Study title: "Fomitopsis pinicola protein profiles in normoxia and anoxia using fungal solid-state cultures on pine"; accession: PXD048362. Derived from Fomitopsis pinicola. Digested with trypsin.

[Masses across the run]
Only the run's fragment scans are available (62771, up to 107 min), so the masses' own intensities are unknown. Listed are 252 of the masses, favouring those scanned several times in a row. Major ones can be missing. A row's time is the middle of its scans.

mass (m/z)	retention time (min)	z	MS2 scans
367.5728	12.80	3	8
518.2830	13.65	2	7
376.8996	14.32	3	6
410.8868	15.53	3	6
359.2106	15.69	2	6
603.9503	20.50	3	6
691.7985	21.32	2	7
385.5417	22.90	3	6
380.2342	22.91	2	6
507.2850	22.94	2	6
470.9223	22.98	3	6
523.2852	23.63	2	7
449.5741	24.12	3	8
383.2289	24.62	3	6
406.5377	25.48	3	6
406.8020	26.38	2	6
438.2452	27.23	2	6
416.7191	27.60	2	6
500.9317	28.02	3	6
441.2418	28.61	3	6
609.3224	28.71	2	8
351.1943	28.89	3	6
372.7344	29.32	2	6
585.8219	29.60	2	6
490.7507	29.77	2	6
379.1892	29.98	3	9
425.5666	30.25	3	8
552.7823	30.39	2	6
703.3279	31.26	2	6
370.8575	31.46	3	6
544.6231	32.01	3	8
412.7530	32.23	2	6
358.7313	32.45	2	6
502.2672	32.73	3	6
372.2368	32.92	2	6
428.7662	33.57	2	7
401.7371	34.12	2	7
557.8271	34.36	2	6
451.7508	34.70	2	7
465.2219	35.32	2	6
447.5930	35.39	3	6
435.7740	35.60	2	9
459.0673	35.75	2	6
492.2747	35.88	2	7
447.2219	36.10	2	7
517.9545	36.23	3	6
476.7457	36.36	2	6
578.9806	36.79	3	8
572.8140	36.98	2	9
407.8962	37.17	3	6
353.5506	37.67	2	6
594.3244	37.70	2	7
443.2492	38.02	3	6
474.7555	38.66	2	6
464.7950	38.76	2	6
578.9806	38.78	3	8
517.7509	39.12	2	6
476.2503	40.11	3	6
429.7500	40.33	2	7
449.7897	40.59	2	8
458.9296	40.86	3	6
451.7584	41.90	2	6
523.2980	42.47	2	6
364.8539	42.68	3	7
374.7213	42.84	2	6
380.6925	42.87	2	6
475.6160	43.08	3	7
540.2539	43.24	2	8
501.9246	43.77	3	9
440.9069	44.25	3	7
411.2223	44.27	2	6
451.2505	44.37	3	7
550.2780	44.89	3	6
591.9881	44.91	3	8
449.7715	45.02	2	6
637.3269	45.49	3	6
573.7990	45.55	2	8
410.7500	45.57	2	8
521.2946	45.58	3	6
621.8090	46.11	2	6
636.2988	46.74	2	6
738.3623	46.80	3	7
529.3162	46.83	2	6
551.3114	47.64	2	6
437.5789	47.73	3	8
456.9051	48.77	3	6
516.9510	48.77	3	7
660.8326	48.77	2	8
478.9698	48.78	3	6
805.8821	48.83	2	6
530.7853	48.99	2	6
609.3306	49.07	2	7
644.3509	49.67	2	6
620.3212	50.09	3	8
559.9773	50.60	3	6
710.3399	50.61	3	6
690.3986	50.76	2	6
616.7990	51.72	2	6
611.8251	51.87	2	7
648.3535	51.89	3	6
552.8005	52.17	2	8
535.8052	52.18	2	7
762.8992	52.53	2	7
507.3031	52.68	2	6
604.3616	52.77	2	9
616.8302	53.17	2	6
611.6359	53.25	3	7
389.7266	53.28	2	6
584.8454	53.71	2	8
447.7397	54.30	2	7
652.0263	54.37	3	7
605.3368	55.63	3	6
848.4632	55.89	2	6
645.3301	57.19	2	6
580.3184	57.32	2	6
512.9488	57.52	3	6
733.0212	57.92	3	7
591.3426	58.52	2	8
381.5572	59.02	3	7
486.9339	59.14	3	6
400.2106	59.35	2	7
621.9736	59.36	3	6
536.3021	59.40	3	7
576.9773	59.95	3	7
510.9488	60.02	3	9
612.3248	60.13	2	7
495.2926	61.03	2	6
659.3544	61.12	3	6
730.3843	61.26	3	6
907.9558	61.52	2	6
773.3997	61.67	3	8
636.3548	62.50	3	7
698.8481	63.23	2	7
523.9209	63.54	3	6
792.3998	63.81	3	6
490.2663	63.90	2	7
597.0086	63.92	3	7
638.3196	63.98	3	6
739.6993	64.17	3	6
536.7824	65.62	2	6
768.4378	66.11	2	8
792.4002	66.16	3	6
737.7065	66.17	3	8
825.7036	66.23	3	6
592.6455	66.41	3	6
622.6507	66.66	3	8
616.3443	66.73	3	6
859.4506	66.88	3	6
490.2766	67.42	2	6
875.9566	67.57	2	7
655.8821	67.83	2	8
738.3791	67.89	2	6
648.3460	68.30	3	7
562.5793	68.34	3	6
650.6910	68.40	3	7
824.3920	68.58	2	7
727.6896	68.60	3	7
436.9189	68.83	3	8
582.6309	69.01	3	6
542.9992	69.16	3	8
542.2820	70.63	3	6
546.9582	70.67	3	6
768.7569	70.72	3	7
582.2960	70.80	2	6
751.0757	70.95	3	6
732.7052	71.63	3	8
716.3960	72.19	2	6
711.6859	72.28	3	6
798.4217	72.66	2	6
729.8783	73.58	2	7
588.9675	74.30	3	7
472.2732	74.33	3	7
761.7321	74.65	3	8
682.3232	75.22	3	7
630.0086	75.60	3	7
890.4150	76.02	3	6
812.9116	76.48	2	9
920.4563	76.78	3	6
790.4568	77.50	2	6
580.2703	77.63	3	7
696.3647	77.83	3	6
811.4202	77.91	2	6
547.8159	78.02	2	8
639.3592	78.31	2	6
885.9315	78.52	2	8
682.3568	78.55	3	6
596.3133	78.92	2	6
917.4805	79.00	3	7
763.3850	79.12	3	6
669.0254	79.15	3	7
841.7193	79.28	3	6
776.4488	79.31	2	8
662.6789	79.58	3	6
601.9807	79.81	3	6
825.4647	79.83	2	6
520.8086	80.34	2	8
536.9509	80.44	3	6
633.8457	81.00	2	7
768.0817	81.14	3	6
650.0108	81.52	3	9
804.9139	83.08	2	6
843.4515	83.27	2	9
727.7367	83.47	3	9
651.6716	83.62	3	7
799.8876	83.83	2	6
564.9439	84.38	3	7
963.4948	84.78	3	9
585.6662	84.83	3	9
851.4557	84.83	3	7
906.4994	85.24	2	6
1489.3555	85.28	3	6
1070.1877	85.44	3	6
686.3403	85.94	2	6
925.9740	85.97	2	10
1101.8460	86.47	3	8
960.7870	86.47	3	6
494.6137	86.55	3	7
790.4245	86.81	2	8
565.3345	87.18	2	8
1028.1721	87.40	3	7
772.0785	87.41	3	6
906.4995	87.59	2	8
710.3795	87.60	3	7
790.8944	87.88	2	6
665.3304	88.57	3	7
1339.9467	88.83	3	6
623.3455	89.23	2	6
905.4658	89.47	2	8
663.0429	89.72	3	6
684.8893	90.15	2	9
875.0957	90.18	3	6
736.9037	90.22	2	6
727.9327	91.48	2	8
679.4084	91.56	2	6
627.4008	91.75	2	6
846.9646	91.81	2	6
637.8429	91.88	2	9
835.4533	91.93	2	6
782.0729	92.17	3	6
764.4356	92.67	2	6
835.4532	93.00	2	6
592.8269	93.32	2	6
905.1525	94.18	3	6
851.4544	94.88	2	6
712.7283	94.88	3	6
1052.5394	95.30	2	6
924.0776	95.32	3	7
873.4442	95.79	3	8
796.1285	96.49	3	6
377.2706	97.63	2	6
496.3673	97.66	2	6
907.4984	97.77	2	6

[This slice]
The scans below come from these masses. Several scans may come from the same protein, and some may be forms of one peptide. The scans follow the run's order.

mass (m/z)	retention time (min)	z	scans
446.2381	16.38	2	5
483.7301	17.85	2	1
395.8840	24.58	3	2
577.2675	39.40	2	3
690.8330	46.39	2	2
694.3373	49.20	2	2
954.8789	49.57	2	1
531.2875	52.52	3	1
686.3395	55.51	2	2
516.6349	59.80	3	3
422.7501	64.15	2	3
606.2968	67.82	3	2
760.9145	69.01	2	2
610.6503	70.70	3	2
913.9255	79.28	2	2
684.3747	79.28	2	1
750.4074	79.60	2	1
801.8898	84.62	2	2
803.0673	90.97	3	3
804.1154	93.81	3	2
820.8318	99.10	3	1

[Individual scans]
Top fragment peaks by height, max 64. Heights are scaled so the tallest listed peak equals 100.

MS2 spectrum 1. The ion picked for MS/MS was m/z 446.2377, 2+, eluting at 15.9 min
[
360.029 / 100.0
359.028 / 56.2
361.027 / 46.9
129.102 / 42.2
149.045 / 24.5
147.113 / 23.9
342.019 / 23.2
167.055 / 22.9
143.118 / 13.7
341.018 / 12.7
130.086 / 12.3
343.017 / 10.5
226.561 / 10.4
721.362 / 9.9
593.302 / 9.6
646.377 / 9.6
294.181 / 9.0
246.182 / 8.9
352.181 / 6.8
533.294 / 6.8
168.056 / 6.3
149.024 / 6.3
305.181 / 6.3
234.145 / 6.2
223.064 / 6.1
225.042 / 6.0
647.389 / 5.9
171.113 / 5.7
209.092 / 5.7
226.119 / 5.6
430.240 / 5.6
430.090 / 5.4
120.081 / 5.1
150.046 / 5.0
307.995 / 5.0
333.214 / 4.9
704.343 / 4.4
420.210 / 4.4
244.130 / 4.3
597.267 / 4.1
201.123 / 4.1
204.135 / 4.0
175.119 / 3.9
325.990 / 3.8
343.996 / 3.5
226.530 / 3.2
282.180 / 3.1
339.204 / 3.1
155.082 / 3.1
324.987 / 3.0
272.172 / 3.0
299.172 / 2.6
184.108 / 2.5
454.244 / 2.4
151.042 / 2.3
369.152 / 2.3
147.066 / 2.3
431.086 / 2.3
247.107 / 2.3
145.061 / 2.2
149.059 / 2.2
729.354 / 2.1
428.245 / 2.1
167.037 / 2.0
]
Match: AVQYASPR - probable, 90%
Annotation: 175.119 -> y1+ | 272.172 -> y2+ | 430.240 -> y4+ | 593.302 -> y5+ | 721.362 -> y6+ | 171.113 -> b2+ | 299.172 -> b3+ | 704.343 -> y6-NH3+ | 352.181 -> y6-H2O++ | 143.118 -> a2+
Apparently also in the isolation window: DKLLDASK/2 at m/z 445.25, with 147.113 -> y1+ | 234.145 -> y2+ | 244.130 -> b2+ | 305.181 -> y3+ | 420.210 -> y4+ | 533.294 -> y5+ | 646.377 -> y6+

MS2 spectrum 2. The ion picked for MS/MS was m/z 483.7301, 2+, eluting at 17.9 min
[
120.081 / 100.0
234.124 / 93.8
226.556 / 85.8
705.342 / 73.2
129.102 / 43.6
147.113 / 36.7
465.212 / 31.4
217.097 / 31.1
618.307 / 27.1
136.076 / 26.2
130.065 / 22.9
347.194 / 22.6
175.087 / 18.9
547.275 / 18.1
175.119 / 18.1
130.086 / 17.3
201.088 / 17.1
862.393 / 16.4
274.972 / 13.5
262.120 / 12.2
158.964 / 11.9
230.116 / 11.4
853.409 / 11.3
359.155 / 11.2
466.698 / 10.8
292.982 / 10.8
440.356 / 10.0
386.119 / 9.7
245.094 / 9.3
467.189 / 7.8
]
Match: NFSAAEAEK - secure, 99%
Annotation: 147.113 -> y1+ | 347.194 -> y3+ | 547.275 -> y5+ | 618.307 -> y6+ | 705.342 -> y7+ | 262.120 -> b2+ | 129.102 -> y1-H2O+ | 130.086 -> y1-NH3+ | 245.094 -> b2-NH3+ | 234.124 -> a2+ | 201.088 -> AE internal | 230.116 -> SAA internal | 359.155 -> SAAE internal | 120.081 -> immonium F

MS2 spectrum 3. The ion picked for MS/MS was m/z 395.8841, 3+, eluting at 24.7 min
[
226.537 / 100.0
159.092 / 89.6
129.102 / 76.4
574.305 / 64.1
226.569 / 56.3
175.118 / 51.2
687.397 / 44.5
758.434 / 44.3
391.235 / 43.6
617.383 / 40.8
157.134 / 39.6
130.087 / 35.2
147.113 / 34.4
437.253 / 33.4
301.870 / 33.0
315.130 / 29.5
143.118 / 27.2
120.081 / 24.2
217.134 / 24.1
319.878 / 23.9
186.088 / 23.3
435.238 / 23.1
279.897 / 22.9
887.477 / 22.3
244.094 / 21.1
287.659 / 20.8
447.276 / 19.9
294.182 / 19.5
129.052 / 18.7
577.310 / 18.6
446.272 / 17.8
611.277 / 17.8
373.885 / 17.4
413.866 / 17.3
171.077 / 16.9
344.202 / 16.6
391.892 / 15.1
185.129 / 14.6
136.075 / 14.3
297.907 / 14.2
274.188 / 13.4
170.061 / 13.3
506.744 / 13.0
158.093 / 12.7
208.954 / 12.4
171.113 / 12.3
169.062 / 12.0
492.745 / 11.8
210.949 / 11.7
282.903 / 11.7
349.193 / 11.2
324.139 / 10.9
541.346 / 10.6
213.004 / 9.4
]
Match: IANEAIHYVR - secure, 99%
Annotation: 175.118 -> y1+ | 274.188 -> y2+ | 437.253 -> y3+ | 574.305 -> y4+ | 287.659 -> y4++ | 687.397 -> y5+ | 344.202 -> y5++ | 758.434 -> y6+ | 887.477 -> y7+ | 185.129 -> b2+ | 158.093 -> y1-NH3+ | 435.238 -> y7-H2O++ | 492.745 -> y8-NH3++ | 157.134 -> a2+ | 315.130 -> ANE internal | 136.075 -> immonium Y

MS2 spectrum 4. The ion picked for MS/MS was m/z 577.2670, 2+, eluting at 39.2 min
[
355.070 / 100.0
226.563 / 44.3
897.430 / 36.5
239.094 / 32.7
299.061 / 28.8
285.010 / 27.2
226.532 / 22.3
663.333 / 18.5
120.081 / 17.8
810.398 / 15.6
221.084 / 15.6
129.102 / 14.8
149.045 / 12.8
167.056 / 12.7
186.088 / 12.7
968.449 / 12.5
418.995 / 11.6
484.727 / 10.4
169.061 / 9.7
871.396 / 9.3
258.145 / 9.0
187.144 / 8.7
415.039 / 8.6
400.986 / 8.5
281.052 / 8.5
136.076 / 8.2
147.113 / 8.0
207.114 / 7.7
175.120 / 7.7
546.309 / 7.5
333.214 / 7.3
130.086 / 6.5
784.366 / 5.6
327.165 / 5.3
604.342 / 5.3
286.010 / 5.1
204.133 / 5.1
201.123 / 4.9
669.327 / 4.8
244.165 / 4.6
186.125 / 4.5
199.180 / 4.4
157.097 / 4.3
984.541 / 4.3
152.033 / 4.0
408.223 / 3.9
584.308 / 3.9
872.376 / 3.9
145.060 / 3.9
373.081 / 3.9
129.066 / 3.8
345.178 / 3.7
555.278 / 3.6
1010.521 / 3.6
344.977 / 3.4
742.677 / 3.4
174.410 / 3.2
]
Match: GQPSDGGFGFGK - secure, 99%
Annotation: 147.113 -> y1+ | 204.133 -> y2+ | 408.223 -> y4+ | 669.327 -> y7+ | 784.366 -> y8+ | 871.396 -> y9+ | 968.449 -> y10+ | 484.727 -> y10++ | 186.088 -> b2+ | 129.102 -> y1-H2O+ | 130.086 -> y1-NH3+ | 186.125 -> y2-H2O+ | 169.061 -> b2-NH3+ | 120.081 -> immonium F

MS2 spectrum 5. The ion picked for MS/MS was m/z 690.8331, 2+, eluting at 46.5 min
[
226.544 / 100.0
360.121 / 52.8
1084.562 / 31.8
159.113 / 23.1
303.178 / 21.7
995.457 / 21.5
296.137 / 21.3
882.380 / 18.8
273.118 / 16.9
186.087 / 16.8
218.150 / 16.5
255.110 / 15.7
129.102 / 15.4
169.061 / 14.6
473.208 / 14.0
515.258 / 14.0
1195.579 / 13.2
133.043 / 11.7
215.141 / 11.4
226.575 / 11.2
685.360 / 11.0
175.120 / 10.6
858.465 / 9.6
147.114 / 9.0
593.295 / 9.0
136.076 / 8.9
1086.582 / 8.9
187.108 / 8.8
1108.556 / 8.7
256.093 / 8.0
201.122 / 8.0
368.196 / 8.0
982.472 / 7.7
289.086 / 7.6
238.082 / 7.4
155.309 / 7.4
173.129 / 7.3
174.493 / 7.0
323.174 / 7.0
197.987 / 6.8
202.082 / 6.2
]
Match: GQSLLC(cam)ENFQGK - secure, 99%
Annotation: 147.114 -> y1+ | 593.295 -> y5+ | 882.380 -> y7+ | 995.457 -> y8+ | 1108.556 -> y9+ | 1195.579 -> y10+ | 186.087 -> b2+ | 273.118 -> b3+ | 129.102 -> y1-H2O+ | 187.108 -> y2-NH3+ | 169.061 -> b2-NH3+ | 255.110 -> b3-H2O+ | 256.093 -> b3-NH3+ | 368.196 -> b4-H2O+ | 133.043 -> immonium C(cam)

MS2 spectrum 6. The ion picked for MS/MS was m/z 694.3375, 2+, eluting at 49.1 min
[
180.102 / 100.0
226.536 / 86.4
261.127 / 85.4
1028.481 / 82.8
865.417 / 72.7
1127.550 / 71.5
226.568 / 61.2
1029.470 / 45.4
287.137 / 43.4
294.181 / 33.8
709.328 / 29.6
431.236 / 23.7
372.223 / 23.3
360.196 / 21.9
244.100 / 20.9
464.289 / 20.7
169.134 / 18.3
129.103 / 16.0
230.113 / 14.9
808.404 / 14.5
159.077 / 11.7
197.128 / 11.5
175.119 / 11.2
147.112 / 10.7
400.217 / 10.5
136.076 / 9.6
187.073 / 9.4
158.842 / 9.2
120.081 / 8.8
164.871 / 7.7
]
Match: LM(ox)VYGVYDNAAR - secure, 99%
Annotation: 175.119 -> y1+ | 431.236 -> y4+ | 709.328 -> y6+ | 808.404 -> y7+ | 865.417 -> y8+ | 1028.481 -> y9+ | 1127.550 -> y10+ | 261.127 -> b2+ | 360.196 -> b3+ | 197.128 -> b2-CH4SO+ | 136.076 -> immonium Y

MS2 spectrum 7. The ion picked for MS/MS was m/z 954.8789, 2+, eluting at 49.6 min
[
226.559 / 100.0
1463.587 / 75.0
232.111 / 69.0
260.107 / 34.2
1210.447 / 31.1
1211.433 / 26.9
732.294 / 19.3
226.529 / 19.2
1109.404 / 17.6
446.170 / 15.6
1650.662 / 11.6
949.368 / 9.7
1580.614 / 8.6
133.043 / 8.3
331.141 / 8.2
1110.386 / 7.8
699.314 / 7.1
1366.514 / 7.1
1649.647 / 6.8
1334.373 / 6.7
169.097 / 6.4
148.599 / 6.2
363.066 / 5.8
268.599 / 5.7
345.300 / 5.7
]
Match: C(cam)VADPGVTC(cam)GSC(cam)FYC(cam)R - probable, 90%
Annotation: 949.368 -> y7+ | 1109.404 -> y8+ | 1210.447 -> y9+ | 1463.587 -> y12+ | 732.294 -> y12++ | 1649.647 -> y14+ | 260.107 -> b2+ | 331.141 -> b3+ | 446.170 -> b4+ | 699.314 -> b7+ | 133.043 -> a1+ | 232.111 -> a2+ | 1650.662 -> y14+ isotope

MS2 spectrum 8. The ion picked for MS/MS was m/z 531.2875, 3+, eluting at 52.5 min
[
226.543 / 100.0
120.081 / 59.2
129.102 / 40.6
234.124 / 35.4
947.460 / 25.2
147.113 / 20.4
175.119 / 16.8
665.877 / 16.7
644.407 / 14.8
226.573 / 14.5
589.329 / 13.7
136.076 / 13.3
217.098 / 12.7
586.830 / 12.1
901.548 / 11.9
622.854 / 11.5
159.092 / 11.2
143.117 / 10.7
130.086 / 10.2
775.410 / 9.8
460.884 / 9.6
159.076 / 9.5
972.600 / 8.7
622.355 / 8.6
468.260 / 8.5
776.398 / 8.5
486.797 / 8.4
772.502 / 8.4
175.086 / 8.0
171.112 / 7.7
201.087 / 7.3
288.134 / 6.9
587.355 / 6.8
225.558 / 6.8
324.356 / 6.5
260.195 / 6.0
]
Match: NFSAAEAEKLGLVSR - secure, 99%
Annotation: 175.119 -> y1+ | 644.407 -> y6+ | 772.502 -> y7+ | 901.548 -> y8+ | 972.600 -> y9+ | 486.797 -> y9++ | 586.830 -> y11++ | 622.355 -> y12++ | 665.877 -> y13++ | 234.124 -> a2+ | 120.081 -> immonium F | 622.854 -> y12++ isotope

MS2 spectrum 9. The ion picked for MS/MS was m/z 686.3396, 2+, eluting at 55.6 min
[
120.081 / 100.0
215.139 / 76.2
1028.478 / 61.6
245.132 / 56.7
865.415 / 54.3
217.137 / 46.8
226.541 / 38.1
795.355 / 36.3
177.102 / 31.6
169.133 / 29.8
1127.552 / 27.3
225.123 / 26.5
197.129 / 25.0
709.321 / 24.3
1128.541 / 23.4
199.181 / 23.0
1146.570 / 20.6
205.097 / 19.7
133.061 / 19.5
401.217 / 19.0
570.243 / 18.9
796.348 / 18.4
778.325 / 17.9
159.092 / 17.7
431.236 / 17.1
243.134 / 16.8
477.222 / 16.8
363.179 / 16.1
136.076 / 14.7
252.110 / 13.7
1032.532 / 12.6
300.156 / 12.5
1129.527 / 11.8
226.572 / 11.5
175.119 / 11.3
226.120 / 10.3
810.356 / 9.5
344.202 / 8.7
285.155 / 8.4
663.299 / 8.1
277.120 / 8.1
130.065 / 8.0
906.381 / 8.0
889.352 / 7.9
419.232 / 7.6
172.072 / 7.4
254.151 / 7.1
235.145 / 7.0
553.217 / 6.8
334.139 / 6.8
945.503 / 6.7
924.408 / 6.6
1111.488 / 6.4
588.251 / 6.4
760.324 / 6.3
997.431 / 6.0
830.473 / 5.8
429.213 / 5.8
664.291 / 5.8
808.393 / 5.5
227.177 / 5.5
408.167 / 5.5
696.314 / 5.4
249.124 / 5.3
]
Against scan 6, this peptide measures about 16.00 Da lighter. Shared peaks include that scan's y1+, y4+, y6+, y7+, y8+, y9+ and y10+. Moved by the same mass: that scan's b2+ to 245.132, b3+ to 344.202.
Match: LMVYGVYDNAAR - secure, 99%
Annotation: 175.119 -> y1+ | 431.236 -> y4+ | 709.321 -> y6+ | 808.393 -> y7+ | 865.415 -> y8+ | 1028.478 -> y9+ | 1127.552 -> y10+ | 245.132 -> b2+ | 344.202 -> b3+ | 217.137 -> a2+ | 419.232 -> VYGV internal | 136.076 -> immonium Y

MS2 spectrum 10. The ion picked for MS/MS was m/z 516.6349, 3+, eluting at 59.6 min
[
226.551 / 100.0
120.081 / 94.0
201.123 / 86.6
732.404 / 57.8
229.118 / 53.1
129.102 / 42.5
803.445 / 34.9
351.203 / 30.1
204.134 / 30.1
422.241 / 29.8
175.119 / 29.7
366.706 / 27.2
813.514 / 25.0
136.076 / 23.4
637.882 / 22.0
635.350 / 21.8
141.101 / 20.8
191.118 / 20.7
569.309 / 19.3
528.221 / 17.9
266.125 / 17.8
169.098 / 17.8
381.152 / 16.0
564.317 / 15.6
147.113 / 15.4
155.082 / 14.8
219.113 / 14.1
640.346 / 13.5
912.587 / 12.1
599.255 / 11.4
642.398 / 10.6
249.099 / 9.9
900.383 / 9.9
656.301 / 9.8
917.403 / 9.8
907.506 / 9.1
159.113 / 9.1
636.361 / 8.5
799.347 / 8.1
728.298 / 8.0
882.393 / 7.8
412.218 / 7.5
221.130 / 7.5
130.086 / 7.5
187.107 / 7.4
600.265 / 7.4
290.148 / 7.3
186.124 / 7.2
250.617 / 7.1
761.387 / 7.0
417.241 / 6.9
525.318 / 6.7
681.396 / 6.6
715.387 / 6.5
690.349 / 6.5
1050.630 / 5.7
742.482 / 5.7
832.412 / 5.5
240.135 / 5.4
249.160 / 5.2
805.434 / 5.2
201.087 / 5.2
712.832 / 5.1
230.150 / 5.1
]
Match: VSSPGAHVALVEILR - probable, 90%
Annotation: 175.119 -> y1+ | 742.482 -> y6+ | 813.514 -> y7+ | 912.587 -> y8+ | 525.318 -> y9++ | 637.882 -> y12++ | 681.396 -> y13++ | 187.107 -> b2+ | 169.098 -> b2-H2O+ | 159.113 -> a2+

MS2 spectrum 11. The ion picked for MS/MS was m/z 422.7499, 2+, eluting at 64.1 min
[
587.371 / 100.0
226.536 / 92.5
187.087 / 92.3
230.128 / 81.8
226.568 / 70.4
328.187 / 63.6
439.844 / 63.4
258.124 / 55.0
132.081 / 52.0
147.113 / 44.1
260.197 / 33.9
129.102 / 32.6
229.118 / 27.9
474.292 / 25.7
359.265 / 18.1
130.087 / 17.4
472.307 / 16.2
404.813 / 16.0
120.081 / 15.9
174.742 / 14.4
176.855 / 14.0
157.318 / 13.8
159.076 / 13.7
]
Match: AWIDVIK - favoured, 75%; else AWLDVLK - outside chance, 15%
The sequence fits with Ile and with Leu.
Annotation for the leading candidate: 147.113 -> y1+ | 260.197 -> y2+ | 359.265 -> y3+ | 474.292 -> y4+ | 587.371 -> y5+ | 258.124 -> b2+ | 129.102 -> y1-H2O+ | 130.087 -> y1-NH3+ | 230.128 -> a2+ | 328.187 -> IDV internal

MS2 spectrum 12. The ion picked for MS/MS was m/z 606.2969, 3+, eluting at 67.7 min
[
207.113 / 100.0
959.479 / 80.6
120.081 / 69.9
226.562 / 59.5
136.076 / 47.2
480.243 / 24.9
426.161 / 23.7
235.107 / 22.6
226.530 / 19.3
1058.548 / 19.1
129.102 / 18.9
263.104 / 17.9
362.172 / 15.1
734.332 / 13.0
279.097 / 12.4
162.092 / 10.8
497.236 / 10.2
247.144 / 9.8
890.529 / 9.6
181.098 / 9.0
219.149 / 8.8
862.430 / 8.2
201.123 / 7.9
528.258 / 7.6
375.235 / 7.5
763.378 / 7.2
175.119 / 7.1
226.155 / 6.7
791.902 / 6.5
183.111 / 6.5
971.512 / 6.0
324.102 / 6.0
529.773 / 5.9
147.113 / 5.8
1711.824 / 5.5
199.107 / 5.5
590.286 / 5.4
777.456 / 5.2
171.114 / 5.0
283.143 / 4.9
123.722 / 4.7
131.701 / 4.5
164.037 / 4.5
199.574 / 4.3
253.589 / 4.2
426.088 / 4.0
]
Match: SFYDFVVPKDEDTVR - secure, 99%
Annotation: 175.119 -> y1+ | 375.235 -> y3+ | 734.332 -> y6+ | 862.430 -> y7+ | 959.479 -> y8+ | 480.243 -> y8++ | 1058.548 -> y9+ | 529.773 -> y9++ | 235.107 -> b2+ | 1711.824 -> y14-H2O+ | 207.113 -> a2+ | 201.123 -> TV internal | 219.149 -> FV-CO internal | 226.155 -> PK internal | 247.144 -> FV internal | 263.104 -> DF internal | 279.097 -> YD internal | 362.172 -> DFV internal | 120.081 -> immonium F | 136.076 -> immonium Y

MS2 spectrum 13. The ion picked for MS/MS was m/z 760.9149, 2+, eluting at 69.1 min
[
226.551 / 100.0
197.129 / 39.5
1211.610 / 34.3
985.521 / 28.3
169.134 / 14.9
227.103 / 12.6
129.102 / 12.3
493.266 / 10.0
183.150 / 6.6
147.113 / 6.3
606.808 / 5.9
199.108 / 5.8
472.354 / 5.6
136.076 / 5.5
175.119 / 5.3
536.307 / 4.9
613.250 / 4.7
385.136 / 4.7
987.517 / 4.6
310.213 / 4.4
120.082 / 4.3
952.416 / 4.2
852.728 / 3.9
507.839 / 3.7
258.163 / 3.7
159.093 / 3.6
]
Match: VPIPEPGDDEVLLK - probable, 90%
Annotation: 147.113 -> y1+ | 472.354 -> y4+ | 985.521 -> y9+ | 493.266 -> y9++ | 1211.610 -> y11+ | 197.129 -> b2+ | 310.213 -> b3+ | 536.307 -> b5+ | 129.102 -> y1-H2O+ | 169.134 -> a2+ | 199.108 -> PE-CO internal | 227.103 -> PE internal | 385.136 -> PGDD internal | 613.250 -> PGDDEV internal

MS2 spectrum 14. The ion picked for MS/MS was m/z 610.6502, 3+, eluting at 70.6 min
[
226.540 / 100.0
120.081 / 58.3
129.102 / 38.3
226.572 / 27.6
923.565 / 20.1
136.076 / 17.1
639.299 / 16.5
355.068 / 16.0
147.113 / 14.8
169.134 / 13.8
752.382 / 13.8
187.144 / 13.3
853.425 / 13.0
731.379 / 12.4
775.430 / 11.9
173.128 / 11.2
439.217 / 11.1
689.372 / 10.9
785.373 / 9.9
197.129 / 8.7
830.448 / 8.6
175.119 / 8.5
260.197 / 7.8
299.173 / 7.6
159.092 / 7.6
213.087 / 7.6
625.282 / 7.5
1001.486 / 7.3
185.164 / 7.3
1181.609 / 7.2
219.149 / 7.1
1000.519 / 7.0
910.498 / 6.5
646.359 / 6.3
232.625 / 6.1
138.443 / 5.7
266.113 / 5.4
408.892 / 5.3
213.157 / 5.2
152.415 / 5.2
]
Match: VKGMVTDVFTIAEYEK - probable, 90%
Annotation: 147.113 -> y1+ | 439.217 -> y3+ | 639.299 -> y5+ | 752.382 -> y6+ | 853.425 -> y7+ | 1000.519 -> y8+ | 731.379 -> b7+ | 830.448 -> b8+ | 129.102 -> y1-H2O+ | 120.081 -> immonium F | 136.076 -> immonium Y

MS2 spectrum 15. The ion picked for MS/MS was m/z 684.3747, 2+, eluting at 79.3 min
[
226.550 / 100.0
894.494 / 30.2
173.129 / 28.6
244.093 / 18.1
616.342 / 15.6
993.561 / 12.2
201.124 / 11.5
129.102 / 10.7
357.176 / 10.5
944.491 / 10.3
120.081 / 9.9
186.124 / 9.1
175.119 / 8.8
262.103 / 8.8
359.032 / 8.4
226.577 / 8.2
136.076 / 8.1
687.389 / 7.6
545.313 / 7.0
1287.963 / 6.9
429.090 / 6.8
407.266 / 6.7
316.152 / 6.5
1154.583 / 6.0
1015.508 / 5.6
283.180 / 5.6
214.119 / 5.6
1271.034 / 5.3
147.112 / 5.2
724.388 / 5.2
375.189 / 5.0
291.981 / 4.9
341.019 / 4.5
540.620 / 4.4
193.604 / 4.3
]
Match: SSSLVGLSTEFLK - secure, 99%
Annotation: 147.112 -> y1+ | 407.266 -> y3+ | 724.388 -> y6+ | 894.494 -> y8+ | 993.561 -> y9+ | 262.103 -> b3+ | 375.189 -> b4+ | 129.102 -> y1-H2O+ | 545.313 -> y10-NH3++ | 244.093 -> b3-H2O+ | 357.176 -> b4-H2O+ | 120.081 -> immonium F

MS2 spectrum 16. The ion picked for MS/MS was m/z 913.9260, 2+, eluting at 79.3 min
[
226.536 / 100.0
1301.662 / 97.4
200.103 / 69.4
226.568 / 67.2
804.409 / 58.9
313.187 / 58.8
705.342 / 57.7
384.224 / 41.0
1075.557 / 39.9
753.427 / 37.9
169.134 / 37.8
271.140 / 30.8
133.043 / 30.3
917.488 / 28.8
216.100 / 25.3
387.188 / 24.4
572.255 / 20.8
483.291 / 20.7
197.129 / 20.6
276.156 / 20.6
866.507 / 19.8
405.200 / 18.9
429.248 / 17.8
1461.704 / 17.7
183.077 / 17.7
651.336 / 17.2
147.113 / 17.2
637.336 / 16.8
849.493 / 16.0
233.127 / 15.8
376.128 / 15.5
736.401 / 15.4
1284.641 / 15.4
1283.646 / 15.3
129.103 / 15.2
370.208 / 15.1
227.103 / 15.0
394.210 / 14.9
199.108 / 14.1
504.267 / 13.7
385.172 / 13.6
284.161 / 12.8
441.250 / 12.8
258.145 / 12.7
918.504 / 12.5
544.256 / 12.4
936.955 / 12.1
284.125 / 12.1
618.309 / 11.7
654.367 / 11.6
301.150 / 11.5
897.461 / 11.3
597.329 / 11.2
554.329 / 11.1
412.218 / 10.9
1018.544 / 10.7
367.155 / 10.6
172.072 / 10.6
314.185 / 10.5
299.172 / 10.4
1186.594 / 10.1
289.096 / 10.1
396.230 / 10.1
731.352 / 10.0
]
Match: DNPYGFDVVVEATGSEK - uncertain, 60%; else anything else - uncertain, 40%
Annotation: 147.113 -> y1+ | 276.156 -> y2+ | 1018.544 -> y10+ | 129.103 -> y1-H2O+ | 258.145 -> y2-H2O+
Apparently also in the isolation window: AQLAVGNVLPVSQC(cam)PEGTIVSNVEEK/3 at m/z 913.47, with 200.103 -> b2+ | 313.187 -> b3+ | 384.224 -> b4+ | 405.200 -> y3+ | 483.291 -> b5+ | 504.267 -> y4+ | 618.309 -> y5+ | 705.342 -> y6+ | 753.427 -> b8+ | 804.409 -> y7+ | 866.507 -> b9+ | 917.488 -> y8+ | 1075.557 -> y10+ | 1301.662 -> y12+

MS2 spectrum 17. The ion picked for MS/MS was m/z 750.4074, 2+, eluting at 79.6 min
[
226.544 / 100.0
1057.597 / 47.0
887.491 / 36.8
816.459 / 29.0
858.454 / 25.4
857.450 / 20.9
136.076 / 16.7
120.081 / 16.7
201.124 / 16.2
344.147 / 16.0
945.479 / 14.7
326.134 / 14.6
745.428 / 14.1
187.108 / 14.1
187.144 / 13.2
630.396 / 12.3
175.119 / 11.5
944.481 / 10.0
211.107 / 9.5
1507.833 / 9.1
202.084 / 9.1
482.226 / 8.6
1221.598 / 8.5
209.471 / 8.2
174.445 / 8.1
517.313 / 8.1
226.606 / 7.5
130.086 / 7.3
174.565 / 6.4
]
Match: EVDVGLAADIGTLAR - secure, 99%
Annotation: 175.119 -> y1+ | 517.313 -> y5+ | 630.396 -> y6+ | 745.428 -> y7+ | 816.459 -> y8+ | 887.491 -> y9+ | 1057.597 -> y11+ | 344.147 -> b3+ | 211.107 -> b2-H2O+ | 326.134 -> b3-H2O+ | 482.226 -> b5-H2O+ | 201.124 -> a2+

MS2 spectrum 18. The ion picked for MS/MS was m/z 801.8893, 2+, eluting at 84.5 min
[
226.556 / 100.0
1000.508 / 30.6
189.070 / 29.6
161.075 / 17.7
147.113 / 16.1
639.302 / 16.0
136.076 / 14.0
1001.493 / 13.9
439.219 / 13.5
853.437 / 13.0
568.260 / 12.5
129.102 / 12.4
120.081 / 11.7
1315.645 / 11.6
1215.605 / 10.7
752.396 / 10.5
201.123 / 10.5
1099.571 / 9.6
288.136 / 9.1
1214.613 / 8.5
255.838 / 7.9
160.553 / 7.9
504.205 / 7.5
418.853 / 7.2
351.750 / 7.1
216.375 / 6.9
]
Against scan 14, the neutral mass is about 227.16 Da lighter. The peaks in common include scan 14's y1+, y3+, y5+, y6+, y7+ and y8+. Shifted by that mass: that scan's b7+ to 504.205 (b5+ here).
Match: GMVTDVFTIAEYEK - secure, 99%
Annotation: 147.113 -> y1+ | 439.219 -> y3+ | 568.260 -> y4+ | 639.302 -> y5+ | 752.396 -> y6+ | 853.437 -> y7+ | 1000.508 -> y8+ | 1099.571 -> y9+ | 1214.613 -> y10+ | 1315.645 -> y11+ | 189.070 -> b2+ | 288.136 -> b3+ | 504.205 -> b5+ | 129.102 -> y1-H2O+ | 161.075 -> a2+ | 201.123 -> VT internal | 120.081 -> immonium F | 136.076 -> immonium Y | 1215.605 -> y10+ isotope

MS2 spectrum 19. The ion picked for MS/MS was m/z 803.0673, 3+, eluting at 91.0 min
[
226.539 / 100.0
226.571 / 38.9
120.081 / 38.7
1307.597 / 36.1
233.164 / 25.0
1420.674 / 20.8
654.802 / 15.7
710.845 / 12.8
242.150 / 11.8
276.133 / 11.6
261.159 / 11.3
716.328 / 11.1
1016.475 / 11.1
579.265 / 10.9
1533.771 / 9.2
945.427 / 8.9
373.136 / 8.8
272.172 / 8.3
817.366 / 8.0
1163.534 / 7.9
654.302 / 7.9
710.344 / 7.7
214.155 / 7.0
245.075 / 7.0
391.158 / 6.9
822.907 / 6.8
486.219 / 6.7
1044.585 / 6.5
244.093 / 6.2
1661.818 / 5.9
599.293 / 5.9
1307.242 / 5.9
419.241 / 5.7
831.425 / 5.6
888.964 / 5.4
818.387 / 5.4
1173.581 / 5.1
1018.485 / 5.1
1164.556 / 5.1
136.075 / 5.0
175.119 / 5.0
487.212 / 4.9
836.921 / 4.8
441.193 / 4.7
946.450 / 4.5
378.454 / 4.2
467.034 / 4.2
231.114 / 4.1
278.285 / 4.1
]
Match: IFQDEIQIIGSFAQTHC(cam)FPR - secure, 99%
Annotation: 175.119 -> y1+ | 272.172 -> y2+ | 419.241 -> y3+ | 579.265 -> y4+ | 716.328 -> y5+ | 817.366 -> y6+ | 945.427 -> y7+ | 1016.475 -> y8+ | 1163.534 -> y9+ | 1307.597 -> y11+ | 654.302 -> y11++ | 1420.674 -> y12+ | 710.845 -> y12++ | 1533.771 -> y13+ | 1661.818 -> y14+ | 831.425 -> y14++ | 261.159 -> b2+ | 822.907 -> y14-NH3++ | 487.212 -> b4-NH3+ | 233.164 -> a2+ | 214.155 -> IQ-CO internal | 242.150 -> IQ internal | 244.093 -> QD internal | 245.075 -> DE internal | 276.133 -> FQ internal | 373.136 -> QDE internal | 486.219 -> QDEI internal | 120.081 -> immonium F

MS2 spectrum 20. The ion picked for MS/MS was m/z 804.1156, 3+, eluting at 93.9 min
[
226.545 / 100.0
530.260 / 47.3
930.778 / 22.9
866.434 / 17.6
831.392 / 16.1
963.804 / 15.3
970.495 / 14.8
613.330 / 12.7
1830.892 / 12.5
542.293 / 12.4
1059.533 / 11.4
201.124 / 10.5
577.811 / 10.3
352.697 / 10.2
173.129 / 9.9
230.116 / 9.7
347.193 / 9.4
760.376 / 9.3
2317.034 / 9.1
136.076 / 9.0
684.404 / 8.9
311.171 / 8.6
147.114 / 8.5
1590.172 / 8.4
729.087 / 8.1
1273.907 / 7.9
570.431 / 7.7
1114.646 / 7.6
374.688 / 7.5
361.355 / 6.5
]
Match: VVQGSRDEVLAAALQTAQLIAEK - probable, 90%
Annotation: 147.114 -> y1+ | 347.193 -> y3+ | 1114.646 -> y10+ | 970.495 -> b9+ | 542.293 -> b10++ | 577.811 -> b11++ | 613.330 -> b12++

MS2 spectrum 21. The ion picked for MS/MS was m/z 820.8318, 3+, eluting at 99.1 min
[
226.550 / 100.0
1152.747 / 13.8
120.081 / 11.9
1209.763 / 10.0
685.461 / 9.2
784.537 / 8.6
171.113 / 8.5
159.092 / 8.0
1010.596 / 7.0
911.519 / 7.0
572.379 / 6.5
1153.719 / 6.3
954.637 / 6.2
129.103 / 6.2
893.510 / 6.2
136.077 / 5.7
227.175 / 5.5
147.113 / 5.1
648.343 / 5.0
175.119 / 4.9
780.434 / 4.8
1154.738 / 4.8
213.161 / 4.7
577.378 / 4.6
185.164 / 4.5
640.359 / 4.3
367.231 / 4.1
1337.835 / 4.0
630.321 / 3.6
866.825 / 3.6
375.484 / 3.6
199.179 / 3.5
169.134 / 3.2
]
Match: LGTAVGIDALVIGAGPTGLVLAQLLK - probable, 90%
Annotation: 147.113 -> y1+ | 572.379 -> y5+ | 685.461 -> y6+ | 784.537 -> y7+ | 954.637 -> y9+ | 1152.747 -> y11+ | 1209.763 -> y12+ | 1337.835 -> y14+ | 171.113 -> b2+ | 911.519 -> b10+ | 1010.596 -> b11+ | 129.103 -> y1-H2O+ | 780.434 -> b9-H2O+ | 893.510 -> b10-H2O+

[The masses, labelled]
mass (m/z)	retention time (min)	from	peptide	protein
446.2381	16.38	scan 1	AVQYASPR	Enoyl reductase (ER) domain-containing protein (S8DXU9)
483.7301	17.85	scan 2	NFSAAEAEK	ClpP/crotonase (S8DX46)
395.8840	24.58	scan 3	IANEAIHYVR	Enoyl reductase (ER) domain-containing protein (S8DXU9)
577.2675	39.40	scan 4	GQPSDGGFGFGK	PAS domain-containing protein (S8DZE2)
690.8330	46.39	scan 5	GQSLLC(cam)ENFQGK	Enoyl reductase (ER) domain-containing protein (S8DXU9)
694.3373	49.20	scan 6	LM(ox)VYGVYDNAAR	Enoyl reductase (ER) domain-containing protein (S8DXU9)
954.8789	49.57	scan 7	C(cam)VADPGVTC(cam)GSC(cam)FYC(cam)R	Enoyl reductase (ER) domain-containing protein (S8DXU9)
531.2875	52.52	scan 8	NFSAAEAEKLGLVSR	ClpP/crotonase (S8DX46)
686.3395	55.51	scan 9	LMVYGVYDNAAR	Enoyl reductase (ER) domain-containing protein (S8DXU9)
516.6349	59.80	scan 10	VSSPGAHVALVEILR	ClpP/crotonase (S8DX46)
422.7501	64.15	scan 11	AWIDVIK (I or L uncertain)	PAS domain-containing protein (S8DZE2)
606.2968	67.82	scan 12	SFYDFVVPKDEDTVR	PAS domain-containing protein (S8DZE2)
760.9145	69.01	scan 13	VPIPEPGDDEVLLK	Enoyl reductase (ER) domain-containing protein (S8DXU9)
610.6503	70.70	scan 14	VKGMVTDVFTIAEYEK	Enoyl reductase (ER) domain-containing protein (S8DXU9)
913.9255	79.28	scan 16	DNPYGFDVVVEATGSEK (uncertain)	Enoyl reductase (ER) domain-containing protein (S8DXU9), if the peptide is right
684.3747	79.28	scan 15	SSSLVGLSTEFLK	ClpP/crotonase (S8DX46)
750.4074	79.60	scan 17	EVDVGLAADIGTLAR	ClpP/crotonase (S8DX46)
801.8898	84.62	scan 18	GMVTDVFTIAEYEK	Enoyl reductase (ER) domain-containing protein (S8DXU9)
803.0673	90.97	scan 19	IFQDEIQIIGSFAQTHC(cam)FPR	Enoyl reductase (ER) domain-containing protein (S8DXU9)
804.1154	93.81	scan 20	VVQGSRDEVLAAALQTAQLIAEK	ClpP/crotonase (S8DX46)
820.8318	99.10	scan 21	LGTAVGIDALVIGAGPTGLVLAQLLK	Enoyl reductase (ER) domain-containing protein (S8DXU9)

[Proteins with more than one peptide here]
- Scans 1, 3, 5, 6, 7, 9, 13, 14, 18, 19 and 21: 10 peptides of Enoyl reductase (ER) domain-containing protein (FOMPIDRAFT_1025056, S8DXU9, Fomitopsis schrenkii). These scans cover residues 7-14, 21-34, 84-99, 101-112, 160-185, 249-258, 263-274, 282-301 and 313-328 of its 346 residues. Scan 16 may belong here too.
- Scans 2, 8, 10, 15, 17 and 20: 6 peptides of ClpP/crotonase (FOMPIDRAFT_1131961, S8DX46, Fomitopsis schrenkii). These scans cover residues 5-32, 154-168 and 188-225 of its 290 residues.
- Scans 4, 11 and 12: 3 peptides of PAS domain-containing protein (FOMPIDRAFT_1032339, S8DZE2, Fomitopsis schrenkii). These scans cover residues 222-243 and 251-262 of its 347 residues.